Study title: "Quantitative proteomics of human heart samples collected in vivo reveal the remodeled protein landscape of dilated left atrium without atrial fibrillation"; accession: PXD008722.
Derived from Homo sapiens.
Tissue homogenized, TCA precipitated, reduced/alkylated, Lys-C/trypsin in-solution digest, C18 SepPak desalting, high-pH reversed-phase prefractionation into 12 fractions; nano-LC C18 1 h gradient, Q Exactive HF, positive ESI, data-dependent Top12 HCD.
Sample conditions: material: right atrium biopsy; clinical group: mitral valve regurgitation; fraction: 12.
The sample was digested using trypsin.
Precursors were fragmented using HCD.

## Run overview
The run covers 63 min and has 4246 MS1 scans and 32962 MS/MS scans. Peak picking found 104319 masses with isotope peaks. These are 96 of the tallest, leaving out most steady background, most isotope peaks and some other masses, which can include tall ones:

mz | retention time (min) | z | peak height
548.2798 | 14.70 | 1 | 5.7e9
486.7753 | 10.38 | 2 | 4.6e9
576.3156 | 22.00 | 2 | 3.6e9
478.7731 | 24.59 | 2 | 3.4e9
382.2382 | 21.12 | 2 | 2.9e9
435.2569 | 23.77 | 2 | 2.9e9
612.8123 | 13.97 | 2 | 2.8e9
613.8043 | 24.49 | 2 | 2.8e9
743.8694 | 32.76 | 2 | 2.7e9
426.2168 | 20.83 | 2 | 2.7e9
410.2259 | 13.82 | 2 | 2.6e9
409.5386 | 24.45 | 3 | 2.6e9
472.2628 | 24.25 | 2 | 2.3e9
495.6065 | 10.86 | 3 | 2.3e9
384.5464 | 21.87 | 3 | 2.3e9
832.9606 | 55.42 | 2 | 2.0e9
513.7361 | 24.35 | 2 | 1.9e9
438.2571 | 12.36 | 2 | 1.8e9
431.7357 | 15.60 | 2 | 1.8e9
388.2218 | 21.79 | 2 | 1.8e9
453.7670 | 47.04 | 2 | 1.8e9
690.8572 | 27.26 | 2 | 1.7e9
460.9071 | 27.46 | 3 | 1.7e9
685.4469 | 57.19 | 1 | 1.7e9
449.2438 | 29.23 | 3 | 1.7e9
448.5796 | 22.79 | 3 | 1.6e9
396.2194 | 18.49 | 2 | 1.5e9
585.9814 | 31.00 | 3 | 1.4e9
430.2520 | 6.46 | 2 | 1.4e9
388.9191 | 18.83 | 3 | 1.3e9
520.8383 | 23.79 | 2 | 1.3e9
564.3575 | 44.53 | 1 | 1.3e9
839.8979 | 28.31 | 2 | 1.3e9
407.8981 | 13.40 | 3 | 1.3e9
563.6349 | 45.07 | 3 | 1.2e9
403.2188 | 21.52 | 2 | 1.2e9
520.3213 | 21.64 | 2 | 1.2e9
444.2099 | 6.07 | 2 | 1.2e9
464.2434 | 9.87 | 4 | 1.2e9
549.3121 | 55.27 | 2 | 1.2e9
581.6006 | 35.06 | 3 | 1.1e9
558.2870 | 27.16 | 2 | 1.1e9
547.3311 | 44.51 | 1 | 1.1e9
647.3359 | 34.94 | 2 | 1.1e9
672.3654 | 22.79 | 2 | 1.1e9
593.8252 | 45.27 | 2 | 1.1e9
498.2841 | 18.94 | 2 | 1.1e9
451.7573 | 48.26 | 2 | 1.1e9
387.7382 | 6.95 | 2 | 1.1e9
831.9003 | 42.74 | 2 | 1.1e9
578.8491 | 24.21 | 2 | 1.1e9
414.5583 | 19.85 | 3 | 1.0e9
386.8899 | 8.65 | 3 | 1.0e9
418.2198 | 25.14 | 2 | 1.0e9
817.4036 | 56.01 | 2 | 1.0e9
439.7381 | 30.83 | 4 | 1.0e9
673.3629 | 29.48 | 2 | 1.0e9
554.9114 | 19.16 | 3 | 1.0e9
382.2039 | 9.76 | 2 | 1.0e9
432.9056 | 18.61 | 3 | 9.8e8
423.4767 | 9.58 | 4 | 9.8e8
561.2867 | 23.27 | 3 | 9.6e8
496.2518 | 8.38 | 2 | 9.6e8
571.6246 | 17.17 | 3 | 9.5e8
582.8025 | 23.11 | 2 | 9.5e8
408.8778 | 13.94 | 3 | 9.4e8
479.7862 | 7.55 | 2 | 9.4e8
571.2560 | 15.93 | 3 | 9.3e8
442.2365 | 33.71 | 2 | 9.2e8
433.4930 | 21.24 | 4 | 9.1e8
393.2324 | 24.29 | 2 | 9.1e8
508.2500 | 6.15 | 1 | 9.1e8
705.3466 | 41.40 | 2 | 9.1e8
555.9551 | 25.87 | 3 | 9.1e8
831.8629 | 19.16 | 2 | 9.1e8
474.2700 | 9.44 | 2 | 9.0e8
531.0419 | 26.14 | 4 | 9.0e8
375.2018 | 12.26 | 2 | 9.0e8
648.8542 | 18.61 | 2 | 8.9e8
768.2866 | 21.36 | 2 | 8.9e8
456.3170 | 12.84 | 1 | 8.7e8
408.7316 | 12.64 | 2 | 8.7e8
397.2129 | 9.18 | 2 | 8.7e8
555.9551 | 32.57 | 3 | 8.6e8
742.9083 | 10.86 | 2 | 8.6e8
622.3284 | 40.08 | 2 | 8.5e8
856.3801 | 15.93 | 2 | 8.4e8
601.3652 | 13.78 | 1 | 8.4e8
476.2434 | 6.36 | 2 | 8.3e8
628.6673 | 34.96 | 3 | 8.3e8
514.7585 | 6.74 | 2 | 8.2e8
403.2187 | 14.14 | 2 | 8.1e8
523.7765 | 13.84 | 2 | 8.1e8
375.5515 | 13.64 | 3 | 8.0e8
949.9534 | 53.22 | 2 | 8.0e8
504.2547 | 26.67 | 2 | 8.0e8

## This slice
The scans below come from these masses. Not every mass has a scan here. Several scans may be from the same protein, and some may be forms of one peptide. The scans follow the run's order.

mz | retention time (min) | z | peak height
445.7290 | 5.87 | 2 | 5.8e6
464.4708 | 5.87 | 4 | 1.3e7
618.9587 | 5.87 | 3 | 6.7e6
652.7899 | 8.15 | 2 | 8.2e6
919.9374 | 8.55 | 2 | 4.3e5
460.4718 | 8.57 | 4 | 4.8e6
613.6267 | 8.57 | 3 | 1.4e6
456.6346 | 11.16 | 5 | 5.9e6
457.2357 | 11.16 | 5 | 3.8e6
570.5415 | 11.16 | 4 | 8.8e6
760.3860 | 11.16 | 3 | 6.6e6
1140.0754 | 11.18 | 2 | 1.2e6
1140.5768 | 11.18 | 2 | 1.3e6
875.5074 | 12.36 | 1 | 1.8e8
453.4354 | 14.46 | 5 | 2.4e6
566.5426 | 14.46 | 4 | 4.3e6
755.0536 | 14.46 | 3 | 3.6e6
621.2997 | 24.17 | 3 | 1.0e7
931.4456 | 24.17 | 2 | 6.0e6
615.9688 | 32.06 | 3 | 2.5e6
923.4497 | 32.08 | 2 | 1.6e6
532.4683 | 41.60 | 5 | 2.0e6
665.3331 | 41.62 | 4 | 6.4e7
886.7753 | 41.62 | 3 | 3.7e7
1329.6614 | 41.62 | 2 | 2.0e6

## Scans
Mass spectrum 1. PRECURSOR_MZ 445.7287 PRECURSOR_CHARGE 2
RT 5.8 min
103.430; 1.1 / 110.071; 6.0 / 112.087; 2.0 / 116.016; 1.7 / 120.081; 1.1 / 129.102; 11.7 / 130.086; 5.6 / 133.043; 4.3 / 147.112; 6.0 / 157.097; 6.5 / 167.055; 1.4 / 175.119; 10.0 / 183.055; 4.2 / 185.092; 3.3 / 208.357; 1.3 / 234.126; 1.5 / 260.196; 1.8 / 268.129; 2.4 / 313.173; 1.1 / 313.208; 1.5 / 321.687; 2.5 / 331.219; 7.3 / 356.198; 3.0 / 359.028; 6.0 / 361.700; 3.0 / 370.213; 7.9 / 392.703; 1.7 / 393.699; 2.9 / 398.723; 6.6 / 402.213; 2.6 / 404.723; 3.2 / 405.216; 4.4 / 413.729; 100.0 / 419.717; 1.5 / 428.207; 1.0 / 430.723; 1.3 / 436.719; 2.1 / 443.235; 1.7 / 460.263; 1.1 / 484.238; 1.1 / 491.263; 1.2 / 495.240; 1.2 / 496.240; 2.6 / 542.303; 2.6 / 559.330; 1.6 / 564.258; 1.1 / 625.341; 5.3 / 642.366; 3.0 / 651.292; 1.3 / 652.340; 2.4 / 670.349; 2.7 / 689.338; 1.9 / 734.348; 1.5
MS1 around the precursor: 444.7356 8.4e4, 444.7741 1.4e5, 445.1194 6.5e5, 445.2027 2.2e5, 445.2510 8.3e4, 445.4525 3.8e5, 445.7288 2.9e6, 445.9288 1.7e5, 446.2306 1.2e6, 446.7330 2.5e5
Suggested sequence: SPM[+15.9949]VERR
How sure: 99%
Matched peaks:
103.430; 1.1 = none / 110.071; 6.0 = none / 112.087; 2.0 = imm R-NH3 / 116.016; 1.7 = none / 120.081; 1.1 = none / 129.102; 11.7 = none / 130.086; 5.6 = none / 133.043; 4.3 = none / 147.112; 6.0 = none / 157.097; 6.5 = a2 / 167.055; 1.4 = none / 175.119; 10.0 = y1 / 183.055; 4.2 = none / 185.092; 3.3 = b2 / 208.357; 1.3 = none / 234.126; 1.5 = none / 260.196; 1.8 = none / 268.129; 2.4 = b3-CH4SO / 313.173; 1.1 = none / 313.208; 1.5 = y2-H2O / 321.687; 2.5 = none / 331.219; 7.3 = y2 / 356.198; 3.0 = none / 359.028; 6.0 = none / 361.700; 3.0 = none / 370.213; 7.9 = y6-CH4SO²⁺ / 392.703; 1.7 = none / 393.699; 2.9 = y6-NH3²⁺ / 398.723; 6.6 = none / 402.213; 2.6 = y6²⁺ / 404.723; 3.2 = none / 405.216; 4.4 = none / 413.729; 100.0 = p-CH4SO²⁺ / 419.717; 1.5 = none / 428.207; 1.0 = none / 430.723; 1.3 = none / 436.719; 2.1 = p-H2O²⁺ / 443.235; 1.7 = y3-NH3 / 460.263; 1.1 = y3 / 484.238; 1.1 = none / 491.263; 1.2 = none / 495.240; 1.2 = none / 496.240; 2.6 = b5-CH4SO / 542.303; 2.6 = y4-NH3 / 559.330; 1.6 = y4 / 564.258; 1.1 = none / 625.341; 5.3 = none / 642.366; 3.0 = y5-CH4SO / 651.292; 1.3 = none / 652.340; 2.4 = b6-CH4SO / 670.349; 2.7 = none / 689.338; 1.9 = y5-NH3 / 734.348; 1.5 = none

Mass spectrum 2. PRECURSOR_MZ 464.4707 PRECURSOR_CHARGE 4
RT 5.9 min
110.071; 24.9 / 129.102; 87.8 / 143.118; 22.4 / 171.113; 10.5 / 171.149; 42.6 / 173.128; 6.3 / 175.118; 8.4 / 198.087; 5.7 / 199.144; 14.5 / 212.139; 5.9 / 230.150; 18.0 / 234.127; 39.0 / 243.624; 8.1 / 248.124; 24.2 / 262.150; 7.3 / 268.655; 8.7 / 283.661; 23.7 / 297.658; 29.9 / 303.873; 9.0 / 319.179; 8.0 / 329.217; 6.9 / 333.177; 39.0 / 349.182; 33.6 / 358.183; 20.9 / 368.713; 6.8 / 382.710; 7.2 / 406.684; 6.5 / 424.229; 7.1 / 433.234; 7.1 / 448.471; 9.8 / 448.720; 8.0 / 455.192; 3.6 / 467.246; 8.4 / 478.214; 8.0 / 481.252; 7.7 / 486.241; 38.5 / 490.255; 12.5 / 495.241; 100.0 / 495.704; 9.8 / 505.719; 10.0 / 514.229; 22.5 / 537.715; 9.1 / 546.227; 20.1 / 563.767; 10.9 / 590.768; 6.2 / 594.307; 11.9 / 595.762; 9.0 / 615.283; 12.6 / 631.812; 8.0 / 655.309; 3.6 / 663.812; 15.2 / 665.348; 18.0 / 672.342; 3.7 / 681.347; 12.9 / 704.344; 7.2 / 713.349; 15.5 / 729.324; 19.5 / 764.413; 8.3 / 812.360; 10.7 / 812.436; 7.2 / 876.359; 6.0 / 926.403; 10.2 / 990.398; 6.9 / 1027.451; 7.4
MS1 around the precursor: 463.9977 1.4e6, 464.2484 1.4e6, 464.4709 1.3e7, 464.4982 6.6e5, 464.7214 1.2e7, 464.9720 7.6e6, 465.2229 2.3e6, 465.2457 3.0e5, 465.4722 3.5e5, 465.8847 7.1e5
Suggested sequence: SNRHVAVTNM[+15.9949]NEHSSR
How sure: 99%
Matched peaks:
110.071; 24.9 = imm H / 129.102; 87.8 = none / 143.118; 22.4 = int. VA-CO / 171.113; 10.5 = int. VA / 171.149; 42.6 = none / 173.128; 6.3 = none / 175.118; 8.4 = y1 / 198.087; 5.7 = none / 199.144; 14.5 = none / 212.139; 5.9 = none / 230.150; 18.0 = none / 234.127; 39.0 = none / 243.624; 8.1 = y4²⁺ / 248.124; 24.2 = b4²⁺ / 262.150; 7.3 = y2 / 268.655; 8.7 = none / 283.661; 23.7 = none / 297.658; 29.9 = b5²⁺ / 303.873; 9.0 = none / 319.179; 8.0 = none / 329.217; 6.9 = none / 333.177; 39.0 = b6²⁺ / 349.182; 33.6 = y3 / 358.183; 20.9 = b3 / 368.713; 6.8 = none / 382.710; 7.2 = b7²⁺ / 406.684; 6.5 = none / 424.229; 7.1 = b8-H2O²⁺ / 433.234; 7.1 = b8²⁺ / 448.471; 9.8 = p-CH4SO⁴⁺ / 448.720; 8.0 = p-CH4SO⁴⁺+i / 455.192; 3.6 = none / 467.246; 8.4 = a4 / 478.214; 8.0 = b4-NH3 / 481.252; 7.7 = b9-H2O²⁺ / 486.241; 38.5 = y4 / 490.255; 12.5 = b9²⁺ / 495.241; 100.0 = b4 / 495.704; 9.8 = y8²⁺ / 505.719; 10.0 = none / 514.229; 22.5 = y9-CH4SO²⁺ / 537.715; 9.1 = y9-NH3²⁺ / 546.227; 20.1 = y9²⁺ / 563.767; 10.9 = b10²⁺ / 590.768; 6.2 = none / 594.307; 11.9 = b5 / 595.762; 9.0 = y10²⁺ / 615.283; 12.6 = y5 / 631.812; 8.0 = none / 655.309; 3.6 = none / 663.812; 15.2 = none / 665.348; 18.0 = b6 / 672.342; 3.7 = none / 681.347; 12.9 = none / 704.344; 7.2 = none / 713.349; 15.5 = none / 729.324; 19.5 = y6 / 764.413; 8.3 = b7 / 812.360; 10.7 = y7-CH4SO / 812.436; 7.2 = none / 876.359; 6.0 = y7 / 926.403; 10.2 = y8-CH4SO / 990.398; 6.9 = y8 / 1027.451; 7.4 = y9-CH4SO

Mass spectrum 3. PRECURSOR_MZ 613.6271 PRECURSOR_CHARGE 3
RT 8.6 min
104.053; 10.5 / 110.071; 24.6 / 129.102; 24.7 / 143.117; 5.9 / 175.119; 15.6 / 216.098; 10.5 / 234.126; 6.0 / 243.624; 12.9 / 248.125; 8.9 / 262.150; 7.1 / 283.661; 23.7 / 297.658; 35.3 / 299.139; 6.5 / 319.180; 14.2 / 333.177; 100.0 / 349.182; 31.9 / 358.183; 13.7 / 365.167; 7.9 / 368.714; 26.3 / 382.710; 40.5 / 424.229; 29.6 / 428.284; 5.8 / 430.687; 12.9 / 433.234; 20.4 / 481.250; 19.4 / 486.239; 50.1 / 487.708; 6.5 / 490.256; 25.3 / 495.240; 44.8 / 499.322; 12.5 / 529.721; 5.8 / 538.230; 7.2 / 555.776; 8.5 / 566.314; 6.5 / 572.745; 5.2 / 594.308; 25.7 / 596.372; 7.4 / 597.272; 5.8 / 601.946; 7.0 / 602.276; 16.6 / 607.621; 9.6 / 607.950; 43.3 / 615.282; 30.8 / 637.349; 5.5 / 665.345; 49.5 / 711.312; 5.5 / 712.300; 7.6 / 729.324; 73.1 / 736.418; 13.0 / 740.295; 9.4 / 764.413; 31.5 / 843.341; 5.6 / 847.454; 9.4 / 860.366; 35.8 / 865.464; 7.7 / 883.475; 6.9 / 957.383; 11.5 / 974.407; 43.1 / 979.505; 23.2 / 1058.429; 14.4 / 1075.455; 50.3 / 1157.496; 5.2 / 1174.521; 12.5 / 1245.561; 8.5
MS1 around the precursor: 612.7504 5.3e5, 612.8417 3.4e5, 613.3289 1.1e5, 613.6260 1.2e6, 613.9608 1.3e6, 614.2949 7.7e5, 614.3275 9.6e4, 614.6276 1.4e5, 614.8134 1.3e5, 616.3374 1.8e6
Compared with scan 2, the neutral mass is about 15.99 Da lighter. Shared peaks include scan 2's b9²⁺, y1, y2, y3, y4, y4²⁺, y5 and y6. Shifted by that mass, divided by the ion's charge: that scan's b10²⁺ to 555.78, y7 to 860.37, y8 to 974.41, y8²⁺ to 487.71, y9²⁺ to 538.23.
Suggested sequence: SNRHVAVTNMNEHSSR
How sure: 99%
Matched peaks:
104.053; 10.5 = imm M / 110.071; 24.6 = imm H / 129.102; 24.7 = none / 143.117; 5.9 = none / 175.119; 15.6 = y1 / 216.098; 10.5 = int. TN / 234.126; 6.0 = none / 243.624; 12.9 = y4²⁺ / 248.125; 8.9 = b4²⁺ / 262.150; 7.1 = y2 / 283.661; 23.7 = none / 297.658; 35.3 = b5²⁺ / 299.139; 6.5 = y5-H2O²⁺ / 319.180; 14.2 = none / 333.177; 100.0 = b6²⁺ / 349.182; 31.9 = y3 / 358.183; 13.7 = b3 / 365.167; 7.9 = y6²⁺ / 368.714; 26.3 = none / 382.710; 40.5 = b7²⁺ / 424.229; 29.6 = b8-H2O²⁺ / 428.284; 5.8 = none / 430.687; 12.9 = y7²⁺ / 433.234; 20.4 = b8²⁺ / 481.250; 19.4 = b9-H2O²⁺ / 486.239; 50.1 = y4 / 487.708; 6.5 = y8²⁺ / 490.256; 25.3 = b9²⁺ / 495.240; 44.8 = b4 / 499.322; 12.5 = none / 529.721; 5.8 = y9-NH3²⁺ / 538.230; 7.2 = y9²⁺ / 555.776; 8.5 = b10²⁺ / 566.314; 6.5 = a5 / 572.745; 5.2 = none / 594.308; 25.7 = b5 / 596.372; 7.4 = none / 597.272; 5.8 = y5-H2O / 601.946; 7.0 = none / 602.276; 16.6 = none / 607.621; 9.6 = p-H2O³⁺ / 607.950; 43.3 = p-NH3³⁺ / 615.282; 30.8 = y5 / 637.349; 5.5 = a6 / 665.345; 49.5 = b6 / 711.312; 5.5 = y6-H2O / 712.300; 7.6 = y6-NH3 / 729.324; 73.1 = y6 / 736.418; 13.0 = a7 / 740.295; 9.4 = none / 764.413; 31.5 = b7 / 843.341; 5.6 = y7-NH3 / 847.454; 9.4 = b8-H2O / 860.366; 35.8 = y7 / 865.464; 7.7 = b8 / 883.475; 6.9 = none / 957.383; 11.5 = y8-NH3 / 974.407; 43.1 = y8 / 979.505; 23.2 = b9 / 1058.429; 14.4 = y9-NH3 / 1075.455; 50.3 = y9 / 1157.496; 5.2 = y10-NH3 / 1174.521; 12.5 = y10 / 1245.561; 8.5 = y11

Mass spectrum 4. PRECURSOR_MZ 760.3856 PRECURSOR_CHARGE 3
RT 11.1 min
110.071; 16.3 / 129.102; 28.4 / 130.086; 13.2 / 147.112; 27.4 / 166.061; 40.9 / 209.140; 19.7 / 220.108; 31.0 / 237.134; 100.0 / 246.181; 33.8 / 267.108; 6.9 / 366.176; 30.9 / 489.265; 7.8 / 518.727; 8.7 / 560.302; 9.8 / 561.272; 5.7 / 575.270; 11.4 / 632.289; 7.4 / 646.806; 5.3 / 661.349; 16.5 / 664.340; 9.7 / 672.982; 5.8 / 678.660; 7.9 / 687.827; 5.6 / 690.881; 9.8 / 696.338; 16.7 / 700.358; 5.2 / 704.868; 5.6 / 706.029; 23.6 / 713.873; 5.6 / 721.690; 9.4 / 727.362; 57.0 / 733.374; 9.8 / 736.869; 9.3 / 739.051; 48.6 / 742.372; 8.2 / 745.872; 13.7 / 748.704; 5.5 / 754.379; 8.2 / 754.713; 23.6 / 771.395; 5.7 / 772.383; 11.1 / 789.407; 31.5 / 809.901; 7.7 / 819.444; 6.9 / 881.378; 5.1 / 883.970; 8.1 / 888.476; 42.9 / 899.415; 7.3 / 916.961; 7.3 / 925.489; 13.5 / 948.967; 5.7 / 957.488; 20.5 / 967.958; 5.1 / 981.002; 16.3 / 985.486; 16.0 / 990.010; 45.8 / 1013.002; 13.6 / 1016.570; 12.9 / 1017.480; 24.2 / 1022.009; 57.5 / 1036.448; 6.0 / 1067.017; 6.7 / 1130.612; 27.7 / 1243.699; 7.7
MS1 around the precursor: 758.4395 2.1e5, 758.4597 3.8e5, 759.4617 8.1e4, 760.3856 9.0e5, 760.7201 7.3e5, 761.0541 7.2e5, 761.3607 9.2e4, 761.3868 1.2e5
Suggested sequence: VHEM[+15.9949]EKEHLNKVQTANEVK
How sure: 99%
Matched peaks:
110.071; 16.3 = imm H / 129.102; 28.4 = y1-H2O / 130.086; 13.2 = y1-NH3 / 147.112; 27.4 = y1 / 166.061; 40.9 = none / 209.140; 19.7 = a2 / 220.108; 31.0 = none / 237.134; 100.0 = b2 / 246.181; 33.8 = y2 / 267.108; 6.9 = int. HE / 366.176; 30.9 = b3 / 489.265; 7.8 = y4 / 518.727; 8.7 = b8²⁺ / 560.302; 9.8 = y5 / 561.272; 5.7 = none / 575.270; 11.4 = b9²⁺ / 632.289; 7.4 = b10²⁺ / 646.806; 5.3 = none / 661.349; 16.5 = y6 / 664.340; 9.7 = none / 672.982; 5.8 = none / 678.660; 7.9 = none / 687.827; 5.6 = b11-NH3²⁺ / 690.881; 9.8 = y12²⁺ / 696.338; 16.7 = b11²⁺ / 700.358; 5.2 = none / 704.868; 5.6 = none / 706.029; 23.6 = none / 713.873; 5.6 = none / 721.690; 9.4 = none / 727.362; 57.0 = y18³⁺ / 733.374; 9.8 = none / 736.869; 9.3 = b12-H2O²⁺ / 739.051; 48.6 = p-CH4SO³⁺ / 742.372; 8.2 = none / 745.872; 13.7 = b12²⁺ / 748.704; 5.5 = none / 754.379; 8.2 = p-H2O³⁺ / 754.713; 23.6 = p-NH3³⁺ / 771.395; 5.7 = y7-H2O / 772.383; 11.1 = y7-NH3 / 789.407; 31.5 = y7 / 809.901; 7.7 = b13²⁺ / 819.444; 6.9 = y14²⁺ / 881.378; 5.1 = b7-H2O / 883.970; 8.1 = y15²⁺ / 888.476; 42.9 = y8 / 899.415; 7.3 = none / 916.961; 7.3 = none / 925.489; 13.5 = y16-CH4SO²⁺ / 948.967; 5.7 = y16-NH3²⁺ / 957.488; 20.5 = y16²⁺ / 967.958; 5.1 = none / 981.002; 16.3 = none / 985.486; 16.0 = none / 990.010; 45.8 = y17-CH4SO²⁺ / 1013.002; 13.6 = y17-H2O²⁺ / 1016.570; 12.9 = y9 / 1017.480; 24.2 = b17²⁺ / 1022.009; 57.5 = y17²⁺ / 1036.448; 6.0 = b8 / 1067.017; 6.7 = b18²⁺ / 1130.612; 27.7 = y10 / 1243.699; 7.7 = y11

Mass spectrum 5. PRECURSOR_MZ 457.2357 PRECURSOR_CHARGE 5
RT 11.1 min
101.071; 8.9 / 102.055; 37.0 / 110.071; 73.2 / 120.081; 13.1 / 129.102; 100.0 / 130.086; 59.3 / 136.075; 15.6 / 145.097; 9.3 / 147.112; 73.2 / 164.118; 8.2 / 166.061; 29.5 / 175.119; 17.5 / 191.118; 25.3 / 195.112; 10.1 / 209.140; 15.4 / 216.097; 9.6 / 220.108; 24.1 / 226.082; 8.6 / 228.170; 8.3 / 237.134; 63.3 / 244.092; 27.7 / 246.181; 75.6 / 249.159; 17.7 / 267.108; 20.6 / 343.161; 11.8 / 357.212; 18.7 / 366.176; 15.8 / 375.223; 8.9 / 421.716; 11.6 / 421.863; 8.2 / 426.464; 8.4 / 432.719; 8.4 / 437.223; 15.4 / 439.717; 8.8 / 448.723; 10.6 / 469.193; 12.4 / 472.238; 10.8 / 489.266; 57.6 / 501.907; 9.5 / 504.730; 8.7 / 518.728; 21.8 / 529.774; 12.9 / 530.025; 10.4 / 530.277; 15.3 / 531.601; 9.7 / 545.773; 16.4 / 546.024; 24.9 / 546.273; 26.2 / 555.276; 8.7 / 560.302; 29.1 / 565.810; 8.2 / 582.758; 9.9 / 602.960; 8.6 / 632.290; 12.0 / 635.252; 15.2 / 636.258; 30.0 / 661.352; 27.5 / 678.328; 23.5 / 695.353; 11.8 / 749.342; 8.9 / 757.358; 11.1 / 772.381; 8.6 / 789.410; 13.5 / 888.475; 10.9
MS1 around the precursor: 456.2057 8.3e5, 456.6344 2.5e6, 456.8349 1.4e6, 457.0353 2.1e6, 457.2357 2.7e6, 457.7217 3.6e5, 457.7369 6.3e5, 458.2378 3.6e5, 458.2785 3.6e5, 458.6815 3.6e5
Suggested sequence: VHEM[+15.9949]EKEHLNKVQTANEVK at M+3
How sure: 95%
Matched peaks:
101.071; 8.9 = imm Q / 102.055; 37.0 = imm E / 110.071; 73.2 = imm H / 120.081; 13.1 = none / 129.102; 100.0 = y1-H2O / 130.086; 59.3 = y1-NH3 / 136.075; 15.6 = none / 145.097; 9.3 = none / 147.112; 73.2 = y1 / 164.118; 8.2 = none / 166.061; 29.5 = none / 175.119; 17.5 = none / 191.118; 25.3 = none / 195.112; 10.1 = none / 209.140; 15.4 = a2 / 216.097; 9.6 = int. NE-CO / 220.108; 24.1 = none / 226.082; 8.6 = int. NE-H2O / 228.170; 8.3 = y2-H2O / 237.134; 63.3 = b2 / 244.092; 27.7 = int. NE / 246.181; 75.6 = y2 / 249.159; 17.7 = none / 267.108; 20.6 = int. HE / 343.161; 11.8 = int. NEV / 357.212; 18.7 = y3-H2O / 366.176; 15.8 = b3 / 375.223; 8.9 = y3 / 421.716; 11.6 = none / 421.863; 8.2 = b10³⁺ / 426.464; 8.4 = none / 432.719; 8.4 = none / 437.223; 15.4 = none / 439.717; 8.8 = none / 448.723; 10.6 = none / 469.193; 12.4 = none / 472.238; 10.8 = y4-NH3 / 489.266; 57.6 = y4 / 501.907; 9.5 = none / 504.730; 8.7 = none / 518.728; 21.8 = b8²⁺ / 529.774; 12.9 = none / 530.025; 10.4 = none / 530.277; 15.3 = none / 531.601; 9.7 = none / 545.773; 16.4 = none / 546.024; 24.9 = none / 546.273; 26.2 = none / 555.276; 8.7 = none / 560.302; 29.1 = y5 / 565.810; 8.2 = y10²⁺ / 582.758; 9.9 = none / 602.960; 8.6 = none / 632.290; 12.0 = b10²⁺ / 635.252; 15.2 = none / 636.258; 30.0 = none / 661.352; 27.5 = y6 / 678.328; 23.5 = none / 695.353; 11.8 = none / 749.342; 8.9 = none / 757.358; 11.1 = none / 772.381; 8.6 = y7-NH3 / 789.410; 13.5 = y7 / 888.475; 10.9 = y8

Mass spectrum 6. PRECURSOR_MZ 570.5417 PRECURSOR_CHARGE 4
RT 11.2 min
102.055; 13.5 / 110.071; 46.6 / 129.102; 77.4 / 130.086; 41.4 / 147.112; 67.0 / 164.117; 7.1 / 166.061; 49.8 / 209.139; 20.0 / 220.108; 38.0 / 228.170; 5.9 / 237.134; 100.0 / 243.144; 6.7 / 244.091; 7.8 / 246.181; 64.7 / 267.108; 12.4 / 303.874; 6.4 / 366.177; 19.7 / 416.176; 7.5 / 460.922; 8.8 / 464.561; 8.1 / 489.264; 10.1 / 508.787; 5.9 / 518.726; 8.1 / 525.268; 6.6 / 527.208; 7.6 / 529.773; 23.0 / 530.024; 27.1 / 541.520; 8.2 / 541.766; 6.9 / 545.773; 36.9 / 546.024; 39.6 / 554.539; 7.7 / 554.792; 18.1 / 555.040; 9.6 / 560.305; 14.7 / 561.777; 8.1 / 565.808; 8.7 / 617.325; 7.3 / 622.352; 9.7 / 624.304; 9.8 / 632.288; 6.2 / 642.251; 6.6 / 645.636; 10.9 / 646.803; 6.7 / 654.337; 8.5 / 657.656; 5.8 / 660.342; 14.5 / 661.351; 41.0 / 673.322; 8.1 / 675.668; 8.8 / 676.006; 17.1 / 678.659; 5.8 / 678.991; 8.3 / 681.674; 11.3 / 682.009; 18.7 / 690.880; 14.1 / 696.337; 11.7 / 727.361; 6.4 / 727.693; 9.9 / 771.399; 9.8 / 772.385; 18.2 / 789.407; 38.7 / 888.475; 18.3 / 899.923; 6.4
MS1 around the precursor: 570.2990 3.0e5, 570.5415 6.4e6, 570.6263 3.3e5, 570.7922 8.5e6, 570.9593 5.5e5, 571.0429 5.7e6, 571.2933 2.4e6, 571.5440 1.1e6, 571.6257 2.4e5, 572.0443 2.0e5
Same neutral mass as scan 4, in a different charge state and at about the same time. Recurring here: that scan's y2, y4, y5, y6, y7, y8, y12²⁺ and y18³⁺.
Suggested sequence: VHEM[+15.9949]EKEHLNKVQTANEVK
How sure: 99%
Matched peaks:
102.055; 13.5 = imm E / 110.071; 46.6 = imm H / 129.102; 77.4 = y1-H2O / 130.086; 41.4 = y1-NH3 / 147.112; 67.0 = y1 / 164.117; 7.1 = none / 166.061; 49.8 = none / 209.139; 20.0 = a2 / 220.108; 38.0 = none / 228.170; 5.9 = y2-H2O / 237.134; 100.0 = b2 / 243.144; 6.7 = int. NK / 244.091; 7.8 = int. NE / 246.181; 64.7 = y2 / 267.108; 12.4 = int. HE / 303.874; 6.4 = none / 366.177; 19.7 = b3 / 416.176; 7.5 = int. TANE / 460.922; 8.8 = y12³⁺ / 464.561; 8.1 = b11³⁺ / 489.264; 10.1 = y4 / 508.787; 5.9 = y9²⁺ / 518.726; 8.1 = b8²⁺ / 525.268; 6.6 = none / 527.208; 7.6 = none / 529.773; 23.0 = none / 530.024; 27.1 = none / 541.520; 8.2 = none / 541.766; 6.9 = none / 545.773; 36.9 = y18⁴⁺ / 546.024; 39.6 = y18⁴⁺+i / 554.539; 7.7 = p-CH4SO⁴⁺ / 554.792; 18.1 = p-CH4SO⁴⁺+i / 555.040; 9.6 = p-CH4SO⁴⁺+2i / 560.305; 14.7 = y5 / 561.777; 8.1 = none / 565.808; 8.7 = y10²⁺ / 617.325; 7.3 = none / 622.352; 9.7 = y11²⁺ / 624.304; 9.8 = none / 632.288; 6.2 = b10²⁺ / 642.251; 6.6 = b5 / 645.636; 10.9 = none / 646.803; 6.7 = none / 654.337; 8.5 = none / 657.656; 5.8 = none / 660.342; 14.5 = none / 661.351; 41.0 = y6 / 673.322; 8.1 = none / 675.668; 8.8 = none / 676.006; 17.1 = none / 678.659; 5.8 = b17³⁺ / 678.991; 8.3 = b17³⁺+i / 681.674; 11.3 = y17³⁺ / 682.009; 18.7 = y17³⁺+i / 690.880; 14.1 = y12²⁺ / 696.337; 11.7 = b11²⁺ / 727.361; 6.4 = y18³⁺ / 727.693; 9.9 = y18³⁺+i / 771.399; 9.8 = y7-H2O / 772.385; 18.2 = y7-NH3 / 789.407; 38.7 = y7 / 888.475; 18.3 = y8 / 899.923; 6.4 = none

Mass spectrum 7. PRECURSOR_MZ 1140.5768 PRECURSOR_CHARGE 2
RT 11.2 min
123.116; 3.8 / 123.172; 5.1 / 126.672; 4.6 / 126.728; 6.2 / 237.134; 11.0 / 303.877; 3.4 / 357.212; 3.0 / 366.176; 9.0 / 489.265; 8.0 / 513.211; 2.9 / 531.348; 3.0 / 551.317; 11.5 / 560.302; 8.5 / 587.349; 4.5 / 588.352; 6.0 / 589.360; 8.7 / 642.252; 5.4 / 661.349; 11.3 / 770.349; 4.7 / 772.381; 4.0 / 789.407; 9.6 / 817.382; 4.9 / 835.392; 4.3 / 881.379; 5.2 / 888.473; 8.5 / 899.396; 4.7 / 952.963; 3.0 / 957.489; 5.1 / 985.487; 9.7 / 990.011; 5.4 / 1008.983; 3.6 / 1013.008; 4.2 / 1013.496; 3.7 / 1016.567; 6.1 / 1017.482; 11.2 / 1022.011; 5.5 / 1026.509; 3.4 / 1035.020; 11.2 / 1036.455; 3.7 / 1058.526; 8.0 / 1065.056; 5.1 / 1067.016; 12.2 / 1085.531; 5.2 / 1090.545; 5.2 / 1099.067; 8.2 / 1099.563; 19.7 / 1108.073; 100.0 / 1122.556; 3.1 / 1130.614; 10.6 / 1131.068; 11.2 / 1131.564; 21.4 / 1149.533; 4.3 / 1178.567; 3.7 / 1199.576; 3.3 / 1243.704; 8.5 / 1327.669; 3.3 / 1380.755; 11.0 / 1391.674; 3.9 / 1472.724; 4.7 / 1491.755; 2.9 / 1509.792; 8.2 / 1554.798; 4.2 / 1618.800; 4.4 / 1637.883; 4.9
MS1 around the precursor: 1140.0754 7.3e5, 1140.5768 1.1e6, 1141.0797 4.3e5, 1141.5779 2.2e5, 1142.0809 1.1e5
Suggested sequence: VHEM[+15.9949]EKEHLNKVQTANEVK at M+1
How sure: 99%
Matched peaks:
123.116; 3.8 = none / 123.172; 5.1 = none / 126.672; 4.6 = none / 126.728; 6.2 = none / 237.134; 11.0 = b2 / 303.877; 3.4 = none / 357.212; 3.0 = y3-H2O / 366.176; 9.0 = b3 / 489.265; 8.0 = y4 / 513.211; 2.9 = b4 / 531.348; 3.0 = none / 551.317; 11.5 = none / 560.302; 8.5 = y5 / 587.349; 4.5 = none / 588.352; 6.0 = none / 589.360; 8.7 = none / 642.252; 5.4 = b5 / 661.349; 11.3 = y6 / 770.349; 4.7 = b6 / 772.381; 4.0 = y7-NH3 / 789.407; 9.6 = y7 / 817.382; 4.9 = none / 835.392; 4.3 = b7-CH4SO / 881.379; 5.2 = b7-H2O / 888.473; 8.5 = y8 / 899.396; 4.7 = b7 / 952.963; 3.0 = b16²⁺ / 957.489; 5.1 = y16²⁺ / 985.487; 9.7 = none / 990.011; 5.4 = y17-CH4SO²⁺ / 1008.983; 3.6 = b17-NH3²⁺ / 1013.008; 4.2 = y17-H2O²⁺ / 1013.496; 3.7 = y17-NH3²⁺ / 1016.567; 6.1 = y9 / 1017.482; 11.2 = b17²⁺ / 1022.011; 5.5 = y17²⁺ / 1026.509; 3.4 = none / 1035.020; 11.2 = none / 1036.455; 3.7 = b8 / 1058.526; 8.0 = none / 1065.056; 5.1 = none / 1067.016; 12.2 = b18²⁺ / 1085.531; 5.2 = b9-CH4SO / 1090.545; 5.2 = y18²⁺ / 1099.067; 8.2 = none / 1099.563; 19.7 = none / 1108.073; 100.0 = p-CH4SO²⁺ / 1122.556; 3.1 = none / 1130.614; 10.6 = y10 / 1131.068; 11.2 = p-H2O²⁺ / 1131.564; 21.4 = p-NH3²⁺ / 1149.533; 4.3 = b9 / 1178.567; 3.7 = none / 1199.576; 3.3 = b10-CH4SO / 1243.704; 8.5 = y11 / 1327.669; 3.3 = b11-CH4SO / 1380.755; 11.0 = y12 / 1391.674; 3.9 = b11 / 1472.724; 4.7 = b12-H2O / 1491.755; 2.9 = none / 1509.792; 8.2 = y13 / 1554.798; 4.2 = b13-CH4SO / 1618.800; 4.4 = b13 / 1637.883; 4.9 = y14

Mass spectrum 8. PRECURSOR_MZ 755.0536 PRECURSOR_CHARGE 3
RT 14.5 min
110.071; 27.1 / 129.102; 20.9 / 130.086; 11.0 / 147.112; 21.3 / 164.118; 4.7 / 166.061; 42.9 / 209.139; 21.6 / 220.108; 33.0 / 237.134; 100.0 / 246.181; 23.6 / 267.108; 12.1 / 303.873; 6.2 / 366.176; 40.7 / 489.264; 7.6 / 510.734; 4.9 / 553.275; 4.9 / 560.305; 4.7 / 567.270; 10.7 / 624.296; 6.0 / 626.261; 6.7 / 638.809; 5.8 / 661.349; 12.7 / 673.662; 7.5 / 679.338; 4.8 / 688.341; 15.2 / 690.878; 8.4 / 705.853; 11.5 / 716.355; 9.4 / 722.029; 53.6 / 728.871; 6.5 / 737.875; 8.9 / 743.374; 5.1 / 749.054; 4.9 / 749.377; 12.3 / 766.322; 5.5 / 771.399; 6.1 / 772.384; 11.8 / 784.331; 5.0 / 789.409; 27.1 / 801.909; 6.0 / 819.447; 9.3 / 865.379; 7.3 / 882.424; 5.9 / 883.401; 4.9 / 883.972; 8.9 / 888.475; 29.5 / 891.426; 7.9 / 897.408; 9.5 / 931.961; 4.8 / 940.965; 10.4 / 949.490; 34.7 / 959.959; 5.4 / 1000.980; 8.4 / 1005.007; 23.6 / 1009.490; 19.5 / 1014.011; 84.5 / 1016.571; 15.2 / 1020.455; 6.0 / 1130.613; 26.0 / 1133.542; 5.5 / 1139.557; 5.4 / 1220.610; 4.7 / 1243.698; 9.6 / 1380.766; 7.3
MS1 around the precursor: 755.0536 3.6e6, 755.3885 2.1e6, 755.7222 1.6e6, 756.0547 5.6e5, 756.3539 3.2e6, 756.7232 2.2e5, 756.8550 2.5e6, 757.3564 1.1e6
Against scan 4, this peptide measures about 16.00 Da lighter. Shared peaks include that scan's y7, y8, y9, y10, y11, y12²⁺, y14²⁺ and y15²⁺. Moved by the same mass, divided by the ion's charge: that scan's b8 to 1020.46, b8²⁺ to 510.73, b9²⁺ to 567.27, b10²⁺ to 624.30, b11²⁺ to 688.34.
Suggested sequence: VHEMEKEHLNKVQTANEVK
How sure: 99%
Matched peaks:
110.071; 27.1 = imm H / 129.102; 20.9 = y1-H2O / 130.086; 11.0 = y1-NH3 / 147.112; 21.3 = y1 / 164.118; 4.7 = none / 166.061; 42.9 = none / 209.139; 21.6 = a2 / 220.108; 33.0 = none / 237.134; 100.0 = b2 / 246.181; 23.6 = y2 / 267.108; 12.1 = int. HE / 303.873; 6.2 = none / 366.176; 40.7 = b3 / 489.264; 7.6 = y4 / 510.734; 4.9 = b8²⁺ / 553.275; 4.9 = none / 560.305; 4.7 = y5 / 567.270; 10.7 = b9²⁺ / 624.296; 6.0 = b10²⁺ / 626.261; 6.7 = b5 / 638.809; 5.8 = none / 661.349; 12.7 = y6 / 673.662; 7.5 = none / 679.338; 4.8 = b11-H2O²⁺ / 688.341; 15.2 = b11²⁺ / 690.878; 8.4 = y12²⁺ / 705.853; 11.5 = none / 716.355; 9.4 = none / 722.029; 53.6 = y18³⁺ / 728.871; 6.5 = b12-H2O²⁺ / 737.875; 8.9 = b12²⁺ / 743.374; 5.1 = none / 749.054; 4.9 = p-H2O³⁺ / 749.377; 12.3 = p-NH3³⁺ / 766.322; 5.5 = none / 771.399; 6.1 = y7-H2O / 772.384; 11.8 = y7-NH3 / 784.331; 5.0 = none / 789.409; 27.1 = y7 / 801.909; 6.0 = b13²⁺ / 819.447; 9.3 = y14²⁺ / 865.379; 7.3 = b7-H2O / 882.424; 5.9 = none / 883.401; 4.9 = b7 / 883.972; 8.9 = y15²⁺ / 888.475; 29.5 = y8 / 891.426; 7.9 = none / 897.408; 9.5 = none / 931.961; 4.8 = none / 940.965; 10.4 = none / 949.490; 34.7 = y16²⁺ / 959.959; 5.4 = none / 1000.980; 8.4 = b17-NH3²⁺ / 1005.007; 23.6 = y17-H2O²⁺ / 1009.490; 19.5 = b17²⁺ / 1014.011; 84.5 = y17²⁺ / 1016.571; 15.2 = y9 / 1020.455; 6.0 = b8 / 1130.613; 26.0 = y10 / 1133.542; 5.5 = b9 / 1139.557; 5.4 = none / 1220.610; 4.7 = none / 1243.698; 9.6 = y11 / 1380.766; 7.3 = y12

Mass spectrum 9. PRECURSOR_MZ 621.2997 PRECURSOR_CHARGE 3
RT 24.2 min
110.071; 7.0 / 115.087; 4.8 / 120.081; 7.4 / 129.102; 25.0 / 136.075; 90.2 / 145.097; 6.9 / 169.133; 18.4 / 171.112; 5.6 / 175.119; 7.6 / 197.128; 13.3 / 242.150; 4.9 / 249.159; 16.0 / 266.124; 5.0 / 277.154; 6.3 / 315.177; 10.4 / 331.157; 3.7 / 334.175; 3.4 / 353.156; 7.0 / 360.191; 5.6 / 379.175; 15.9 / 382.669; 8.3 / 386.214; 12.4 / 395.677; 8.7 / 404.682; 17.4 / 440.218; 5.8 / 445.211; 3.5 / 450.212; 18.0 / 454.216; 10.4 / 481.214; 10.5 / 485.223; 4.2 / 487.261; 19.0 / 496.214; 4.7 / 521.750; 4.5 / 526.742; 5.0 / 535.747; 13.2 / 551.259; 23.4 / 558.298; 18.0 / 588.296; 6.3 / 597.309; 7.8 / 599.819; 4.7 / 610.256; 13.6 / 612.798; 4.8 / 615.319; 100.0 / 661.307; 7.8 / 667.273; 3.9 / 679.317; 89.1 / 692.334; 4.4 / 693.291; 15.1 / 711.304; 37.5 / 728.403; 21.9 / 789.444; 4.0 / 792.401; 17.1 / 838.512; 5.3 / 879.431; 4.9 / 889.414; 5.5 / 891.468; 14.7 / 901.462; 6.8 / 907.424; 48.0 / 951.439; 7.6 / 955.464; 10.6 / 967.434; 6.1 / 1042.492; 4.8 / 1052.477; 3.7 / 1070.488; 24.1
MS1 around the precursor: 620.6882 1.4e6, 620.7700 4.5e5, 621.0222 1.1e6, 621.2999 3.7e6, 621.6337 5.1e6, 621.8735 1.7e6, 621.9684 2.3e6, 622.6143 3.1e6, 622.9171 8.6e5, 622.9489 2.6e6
Suggested sequence: SQHQETPVYLGATAGM[+15.9949]R
How sure: 99%
Matched peaks:
110.071; 7.0 = imm H / 115.087; 4.8 = none / 120.081; 7.4 = none / 129.102; 25.0 = none / 136.075; 90.2 = imm Y / 145.097; 6.9 = none / 169.133; 18.4 = int. PV-CO / 171.112; 5.6 = int. LG / 175.119; 7.6 = y1 / 197.128; 13.3 = int. PV / 242.150; 4.9 = int. LGA / 249.159; 16.0 = int. YL-CO / 266.124; 5.0 = int. QH / 277.154; 6.3 = int. YL / 315.177; 10.4 = y3-CH4SO / 331.157; 3.7 = y7-H2O²⁺ / 334.175; 3.4 = int. YLG / 353.156; 7.0 = b3 / 360.191; 5.6 = int. PVY / 379.175; 15.9 = y3 / 382.669; 8.3 = none / 386.214; 12.4 = y4-CH4SO / 395.677; 8.7 = b7-H2O²⁺ / 404.682; 17.4 = b7²⁺ / 440.218; 5.8 = none / 445.211; 3.5 = b8-H2O²⁺ / 450.212; 18.0 = y4 / 454.216; 10.4 = b8²⁺ / 481.214; 10.5 = b4 / 485.223; 4.2 = none / 487.261; 19.0 = y5-CH4SO / 496.214; 4.7 = int. HQET / 521.750; 4.5 = none / 526.742; 5.0 = b9-H2O²⁺ / 535.747; 13.2 = b9²⁺ / 551.259; 23.4 = y5 / 558.298; 18.0 = y6-CH4SO / 588.296; 6.3 = none / 597.309; 7.8 = none / 599.819; 4.7 = none / 610.256; 13.6 = b5 / 612.798; 4.8 = none / 615.319; 100.0 = y7-CH4SO / 661.307; 7.8 = y7-H2O / 667.273; 3.9 = none / 679.317; 89.1 = y7 / 692.334; 4.4 = none / 693.291; 15.1 = b6-H2O / 711.304; 37.5 = b6 / 728.403; 21.9 = y8-CH4SO / 789.444; 4.0 = none / 792.401; 17.1 = y8 / 838.512; 5.3 = none / 879.431; 4.9 = a8 / 889.414; 5.5 = b8-H2O / 891.468; 14.7 = y9-CH4SO / 901.462; 6.8 = none / 907.424; 48.0 = b8 / 951.439; 7.6 = none / 955.464; 10.6 = y9 / 967.434; 6.1 = none / 1042.492; 4.8 = a9 / 1052.477; 3.7 = b9-H2O / 1070.488; 24.1 = b9

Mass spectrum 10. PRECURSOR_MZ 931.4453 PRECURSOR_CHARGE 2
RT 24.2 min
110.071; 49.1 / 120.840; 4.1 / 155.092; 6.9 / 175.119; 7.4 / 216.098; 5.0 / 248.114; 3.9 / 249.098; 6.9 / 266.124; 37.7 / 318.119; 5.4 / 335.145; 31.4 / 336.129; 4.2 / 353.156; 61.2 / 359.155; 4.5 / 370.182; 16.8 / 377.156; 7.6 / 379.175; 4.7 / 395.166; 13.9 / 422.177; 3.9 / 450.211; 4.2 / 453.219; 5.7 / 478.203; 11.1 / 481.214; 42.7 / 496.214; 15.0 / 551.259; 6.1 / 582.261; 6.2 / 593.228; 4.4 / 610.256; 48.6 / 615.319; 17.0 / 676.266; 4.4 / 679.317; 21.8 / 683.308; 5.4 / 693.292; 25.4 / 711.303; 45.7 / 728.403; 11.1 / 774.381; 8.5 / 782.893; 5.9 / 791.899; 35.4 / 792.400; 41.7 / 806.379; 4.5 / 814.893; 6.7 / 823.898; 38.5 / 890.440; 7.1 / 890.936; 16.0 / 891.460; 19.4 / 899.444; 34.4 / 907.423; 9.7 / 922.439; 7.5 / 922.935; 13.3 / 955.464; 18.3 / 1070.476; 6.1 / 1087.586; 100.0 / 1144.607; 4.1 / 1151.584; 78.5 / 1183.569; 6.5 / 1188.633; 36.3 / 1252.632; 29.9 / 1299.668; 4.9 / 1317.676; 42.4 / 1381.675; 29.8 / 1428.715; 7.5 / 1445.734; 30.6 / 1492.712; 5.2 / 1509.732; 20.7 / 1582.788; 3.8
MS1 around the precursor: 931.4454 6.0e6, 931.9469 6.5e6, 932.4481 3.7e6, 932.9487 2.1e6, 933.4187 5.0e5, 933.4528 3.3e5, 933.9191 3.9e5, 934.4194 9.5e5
The same neutral mass as scan 9, at another charge and at about the same time. Recurring here: scan 9's b8, y1, y3, y4, y5, y7, y8 and y9.
Suggested sequence: SQHQETPVYLGATAGM[+15.9949]R
How sure: 99%
Matched peaks:
110.071; 49.1 = imm H / 120.840; 4.1 = none / 155.092; 6.9 = none / 175.119; 7.4 = y1 / 216.098; 5.0 = b2 / 248.114; 3.9 = none / 249.098; 6.9 = none / 266.124; 37.7 = int. QH / 318.119; 5.4 = none / 335.145; 31.4 = b3-H2O / 336.129; 4.2 = b3-NH3 / 353.156; 61.2 = b3 / 359.155; 4.5 = int. QET / 370.182; 16.8 = none / 377.156; 7.6 = int. HQE-H2O / 379.175; 4.7 = y3 / 395.166; 13.9 = int. HQE / 422.177; 3.9 = none / 450.211; 4.2 = y4 / 453.219; 5.7 = a4 / 478.203; 11.1 = none / 481.214; 42.7 = b4 / 496.214; 15.0 = int. HQET / 551.259; 6.1 = y5 / 582.261; 6.2 = a5 / 593.228; 4.4 = b5-NH3 / 610.256; 48.6 = b5 / 615.319; 17.0 = y7-CH4SO / 676.266; 4.4 = none / 679.317; 21.8 = y7 / 683.308; 5.4 = a6 / 693.292; 25.4 = b6-H2O / 711.303; 45.7 = b6 / 728.403; 11.1 = y8-CH4SO / 774.381; 8.5 = none / 782.893; 5.9 = none / 791.899; 35.4 = y15-CH4SO²⁺ / 792.400; 41.7 = y8 / 806.379; 4.5 = none / 814.893; 6.7 = y15-H2O²⁺ / 823.898; 38.5 = y15²⁺ / 890.440; 7.1 = none / 890.936; 16.0 = none / 891.460; 19.4 = y9-CH4SO / 899.444; 34.4 = p-CH4SO²⁺ / 907.423; 9.7 = b8 / 922.439; 7.5 = p-H2O²⁺ / 922.935; 13.3 = p-NH3²⁺ / 955.464; 18.3 = y9 / 1070.476; 6.1 = none / 1087.586; 100.0 = y11-CH4SO / 1144.607; 4.1 = none / 1151.584; 78.5 = y11 / 1183.569; 6.5 = b10 / 1188.633; 36.3 = y12-CH4SO / 1252.632; 29.9 = y12 / 1299.668; 4.9 = none / 1317.676; 42.4 = y13-CH4SO / 1381.675; 29.8 = y13 / 1428.715; 7.5 = none / 1445.734; 30.6 = y14-CH4SO / 1492.712; 5.2 = y14-NH3 / 1509.732; 20.7 = y14 / 1582.788; 3.8 = y15-CH4SO

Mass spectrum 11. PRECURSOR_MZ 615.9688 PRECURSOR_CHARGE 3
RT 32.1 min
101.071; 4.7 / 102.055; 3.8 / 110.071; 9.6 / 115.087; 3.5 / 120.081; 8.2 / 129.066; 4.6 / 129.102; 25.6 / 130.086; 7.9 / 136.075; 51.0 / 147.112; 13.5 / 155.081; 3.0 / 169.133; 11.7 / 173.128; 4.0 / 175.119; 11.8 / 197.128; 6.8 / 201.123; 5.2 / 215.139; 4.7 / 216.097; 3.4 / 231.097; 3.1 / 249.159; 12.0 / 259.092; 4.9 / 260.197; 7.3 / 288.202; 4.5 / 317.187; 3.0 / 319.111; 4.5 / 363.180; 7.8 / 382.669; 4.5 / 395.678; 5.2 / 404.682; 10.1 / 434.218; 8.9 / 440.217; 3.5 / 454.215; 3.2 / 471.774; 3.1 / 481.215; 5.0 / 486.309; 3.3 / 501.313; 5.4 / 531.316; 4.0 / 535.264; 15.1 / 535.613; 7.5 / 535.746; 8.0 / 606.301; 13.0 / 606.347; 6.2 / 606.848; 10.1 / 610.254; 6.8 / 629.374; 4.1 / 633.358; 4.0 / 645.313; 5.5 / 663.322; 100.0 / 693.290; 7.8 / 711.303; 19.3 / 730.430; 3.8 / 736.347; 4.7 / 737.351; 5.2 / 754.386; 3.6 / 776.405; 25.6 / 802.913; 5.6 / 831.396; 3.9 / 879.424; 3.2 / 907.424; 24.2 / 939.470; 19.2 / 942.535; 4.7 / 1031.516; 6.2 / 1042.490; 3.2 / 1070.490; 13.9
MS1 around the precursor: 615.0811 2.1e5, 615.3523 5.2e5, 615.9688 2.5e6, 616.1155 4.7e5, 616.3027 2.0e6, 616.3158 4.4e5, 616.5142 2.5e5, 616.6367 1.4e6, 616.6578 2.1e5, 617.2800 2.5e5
Compared with scan 10, the neutral mass is about 15.99 Da lighter. Recurring here: scan 10's b2, b4, b5, b6, b8 and y1. Moved by the same mass: that scan's y3 to 363.18, y4 to 434.22, y5 to 535.26, y7 to 663.32, y8 to 776.41.
Suggested sequence: SQHQETPVYLGATAGMR
How sure: 99%
Matched peaks:
101.071; 4.7 = imm Q / 102.055; 3.8 = imm E / 110.071; 9.6 = imm H / 115.087; 3.5 = none / 120.081; 8.2 = none / 129.066; 4.6 = int. GA / 129.102; 25.6 = none / 130.086; 7.9 = none / 136.075; 51.0 = imm Y / 147.112; 13.5 = none / 155.081; 3.0 = none / 169.133; 11.7 = int. PV-CO / 173.128; 4.0 = none / 175.119; 11.8 = y1 / 197.128; 6.8 = int. PV / 201.123; 5.2 = none / 215.139; 4.7 = none / 216.097; 3.4 = b2 / 231.097; 3.1 = int. ET / 249.159; 12.0 = none / 259.092; 4.9 = none / 260.197; 7.3 = none / 288.202; 4.5 = none / 317.187; 3.0 = none / 319.111; 4.5 = none / 363.180; 7.8 = y3 / 382.669; 4.5 = none / 395.678; 5.2 = b7-H2O²⁺ / 404.682; 10.1 = b7²⁺ / 434.218; 8.9 = y4 / 440.217; 3.5 = none / 454.215; 3.2 = b8²⁺ / 471.774; 3.1 = none / 481.215; 5.0 = b4 / 486.309; 3.3 = none / 501.313; 5.4 = none / 531.316; 4.0 = none / 535.264; 15.1 = y5 / 535.613; 7.5 = none / 535.746; 8.0 = b9²⁺ / 606.301; 13.0 = y6 / 606.347; 6.2 = none / 606.848; 10.1 = none / 610.254; 6.8 = b5 / 629.374; 4.1 = none / 633.358; 4.0 = none / 645.313; 5.5 = y7-H2O / 663.322; 100.0 = y7 / 693.290; 7.8 = b6-H2O / 711.303; 19.3 = b6 / 730.430; 3.8 = none / 736.347; 4.7 = none / 737.351; 5.2 = none / 754.386; 3.6 = none / 776.405; 25.6 = y8 / 802.913; 5.6 = none / 831.396; 3.9 = none / 879.424; 3.2 = a8 / 907.424; 24.2 = b8 / 939.470; 19.2 = y9 / 942.535; 4.7 = none / 1031.516; 6.2 = none / 1042.490; 3.2 = a9 / 1070.490; 13.9 = b9

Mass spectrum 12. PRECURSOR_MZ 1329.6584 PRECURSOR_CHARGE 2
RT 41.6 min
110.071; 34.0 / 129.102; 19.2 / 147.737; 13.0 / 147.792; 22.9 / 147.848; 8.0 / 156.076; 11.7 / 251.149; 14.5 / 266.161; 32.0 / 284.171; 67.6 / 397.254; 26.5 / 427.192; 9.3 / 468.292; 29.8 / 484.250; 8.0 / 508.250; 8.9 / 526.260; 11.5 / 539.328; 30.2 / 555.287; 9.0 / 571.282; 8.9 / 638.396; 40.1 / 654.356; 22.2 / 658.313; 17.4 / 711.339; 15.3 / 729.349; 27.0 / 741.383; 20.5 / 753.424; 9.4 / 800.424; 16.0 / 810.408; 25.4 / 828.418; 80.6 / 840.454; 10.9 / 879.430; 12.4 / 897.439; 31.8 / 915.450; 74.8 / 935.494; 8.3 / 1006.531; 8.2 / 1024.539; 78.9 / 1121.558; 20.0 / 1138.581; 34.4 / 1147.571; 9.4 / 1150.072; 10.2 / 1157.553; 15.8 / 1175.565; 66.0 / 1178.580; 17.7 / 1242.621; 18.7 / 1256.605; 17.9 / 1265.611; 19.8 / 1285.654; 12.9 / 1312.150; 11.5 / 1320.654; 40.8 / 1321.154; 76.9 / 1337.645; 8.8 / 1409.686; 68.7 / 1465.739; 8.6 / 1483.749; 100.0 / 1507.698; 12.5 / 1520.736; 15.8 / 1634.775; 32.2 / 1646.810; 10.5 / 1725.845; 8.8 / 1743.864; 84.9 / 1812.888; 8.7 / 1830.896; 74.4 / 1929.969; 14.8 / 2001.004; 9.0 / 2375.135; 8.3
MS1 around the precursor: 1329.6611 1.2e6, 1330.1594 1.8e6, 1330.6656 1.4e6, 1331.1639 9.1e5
Suggested sequence: SSKGGPGSAVSPYPTFNPSSDVAALHK
How sure: 99%
Matched peaks:
110.071; 34.0 = imm H / 129.102; 19.2 = y1-H2O / 147.737; 13.0 = none / 147.792; 22.9 = none / 147.848; 8.0 = none / 156.076; 11.7 = none / 251.149; 14.5 = int. LH / 266.161; 32.0 = y2-H2O / 284.171; 67.6 = y2 / 397.254; 26.5 = y3 / 427.192; 9.3 = none / 468.292; 29.8 = y4 / 484.250; 8.0 = none / 508.250; 8.9 = none / 526.260; 11.5 = none / 539.328; 30.2 = y5 / 555.287; 9.0 = none / 571.282; 8.9 = b7 / 638.396; 40.1 = y6 / 654.356; 22.2 = none / 658.313; 17.4 = b8 / 711.339; 15.3 = b9-H2O / 729.349; 27.0 = b9 / 741.383; 20.5 = none / 753.424; 9.4 = y7 / 800.424; 16.0 = a10 / 810.408; 25.4 = b10-H2O / 828.418; 80.6 = b10 / 840.454; 10.9 = y8 / 879.430; 12.4 = none / 897.439; 31.8 = b11-H2O / 915.450; 74.8 = b11 / 935.494; 8.3 = none / 1006.531; 8.2 = y10-H2O / 1024.539; 78.9 = y10 / 1121.558; 20.0 = y22²⁺ / 1138.581; 34.4 = y11 / 1147.571; 9.4 = a13 / 1150.072; 10.2 = y23²⁺ / 1157.553; 15.8 = b13-H2O / 1175.565; 66.0 = b13 / 1178.580; 17.7 = y24²⁺ / 1242.621; 18.7 = y25²⁺ / 1256.605; 17.9 = b26²⁺ / 1265.611; 19.8 = none / 1285.654; 12.9 = y12 / 1312.150; 11.5 = none / 1320.654; 40.8 = p-H2O²⁺ / 1321.154; 76.9 = p-NH3²⁺ / 1337.645; 8.8 = none / 1409.686; 68.7 = none / 1465.739; 8.6 = y14-H2O / 1483.749; 100.0 = y14 / 1507.698; 12.5 = none / 1520.736; 15.8 = b16 / 1634.775; 32.2 = b17 / 1646.810; 10.5 = y15 / 1725.845; 8.8 = y16-H2O / 1743.864; 84.9 = y16 / 1812.888; 8.7 = y17-H2O / 1830.896; 74.4 = y17 / 1929.969; 14.8 = y18 / 2001.004; 9.0 = y19 / 2375.135; 8.3 = b25

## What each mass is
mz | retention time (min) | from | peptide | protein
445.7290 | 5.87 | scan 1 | SPM[+15.9949]VERR | SYNPO
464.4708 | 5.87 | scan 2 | SNRHVAVTNM[+15.9949]NEHSSR | KIF5B (or a close relative)
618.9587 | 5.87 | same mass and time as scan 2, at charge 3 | SNRHVAVTNM[+15.9949]NEHSSR | KIF5B (or a close relative)
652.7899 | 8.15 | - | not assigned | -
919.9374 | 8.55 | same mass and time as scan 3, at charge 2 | SNRHVAVTNMNEHSSR | KIF5B (or a close relative)
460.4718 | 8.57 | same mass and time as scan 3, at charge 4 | SNRHVAVTNMNEHSSR | KIF5B (or a close relative)
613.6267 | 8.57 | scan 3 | SNRHVAVTNMNEHSSR | KIF5B (or a close relative)
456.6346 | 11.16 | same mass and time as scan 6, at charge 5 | VHEM[+15.9949]EKEHLNKVQTANEVK | KIF5B
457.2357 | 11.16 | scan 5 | VHEM[+15.9949]EKEHLNKVQTANEVK at M+3 | KIF5B
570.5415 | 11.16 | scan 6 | VHEM[+15.9949]EKEHLNKVQTANEVK | KIF5B
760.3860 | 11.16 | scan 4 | VHEM[+15.9949]EKEHLNKVQTANEVK | KIF5B
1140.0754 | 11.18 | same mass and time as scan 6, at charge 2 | VHEM[+15.9949]EKEHLNKVQTANEVK | KIF5B
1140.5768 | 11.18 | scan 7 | VHEM[+15.9949]EKEHLNKVQTANEVK at M+1 | KIF5B
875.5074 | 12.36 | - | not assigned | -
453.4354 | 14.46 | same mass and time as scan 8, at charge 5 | VHEMEKEHLNKVQTANEVK | KIF5B
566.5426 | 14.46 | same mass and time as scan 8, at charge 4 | VHEMEKEHLNKVQTANEVK | KIF5B
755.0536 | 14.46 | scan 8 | VHEMEKEHLNKVQTANEVK | KIF5B
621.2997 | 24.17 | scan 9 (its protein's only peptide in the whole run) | SQHQETPVYLGATAGM[+15.9949]R | ENTPD1 (rests on one peptide)
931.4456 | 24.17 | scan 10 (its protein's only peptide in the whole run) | SQHQETPVYLGATAGM[+15.9949]R | ENTPD1 (rests on one peptide)
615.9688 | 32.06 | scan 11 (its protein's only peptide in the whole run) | SQHQETPVYLGATAGMR | ENTPD1 (rests on one peptide)
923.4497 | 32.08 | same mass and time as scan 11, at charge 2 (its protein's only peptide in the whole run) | SQHQETPVYLGATAGMR | ENTPD1 (rests on one peptide)
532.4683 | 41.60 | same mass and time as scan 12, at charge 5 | SSKGGPGSAVSPYPTFNPSSDVAALHK | ANXA1
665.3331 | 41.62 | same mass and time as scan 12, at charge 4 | SSKGGPGSAVSPYPTFNPSSDVAALHK | ANXA1
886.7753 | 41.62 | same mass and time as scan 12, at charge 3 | SSKGGPGSAVSPYPTFNPSSDVAALHK | ANXA1
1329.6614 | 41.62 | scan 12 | SSKGGPGSAVSPYPTFNPSSDVAALHK | ANXA1

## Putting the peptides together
- Scans 2, 3, 4, 5, 6, 7 and 8: 2 peptides of Kinesin-1 heavy chain (KIF5B, P33176). These scans cover residues 188-203 and 680-698 of its 963 residues. 1 of the peptides could also come from a close relative.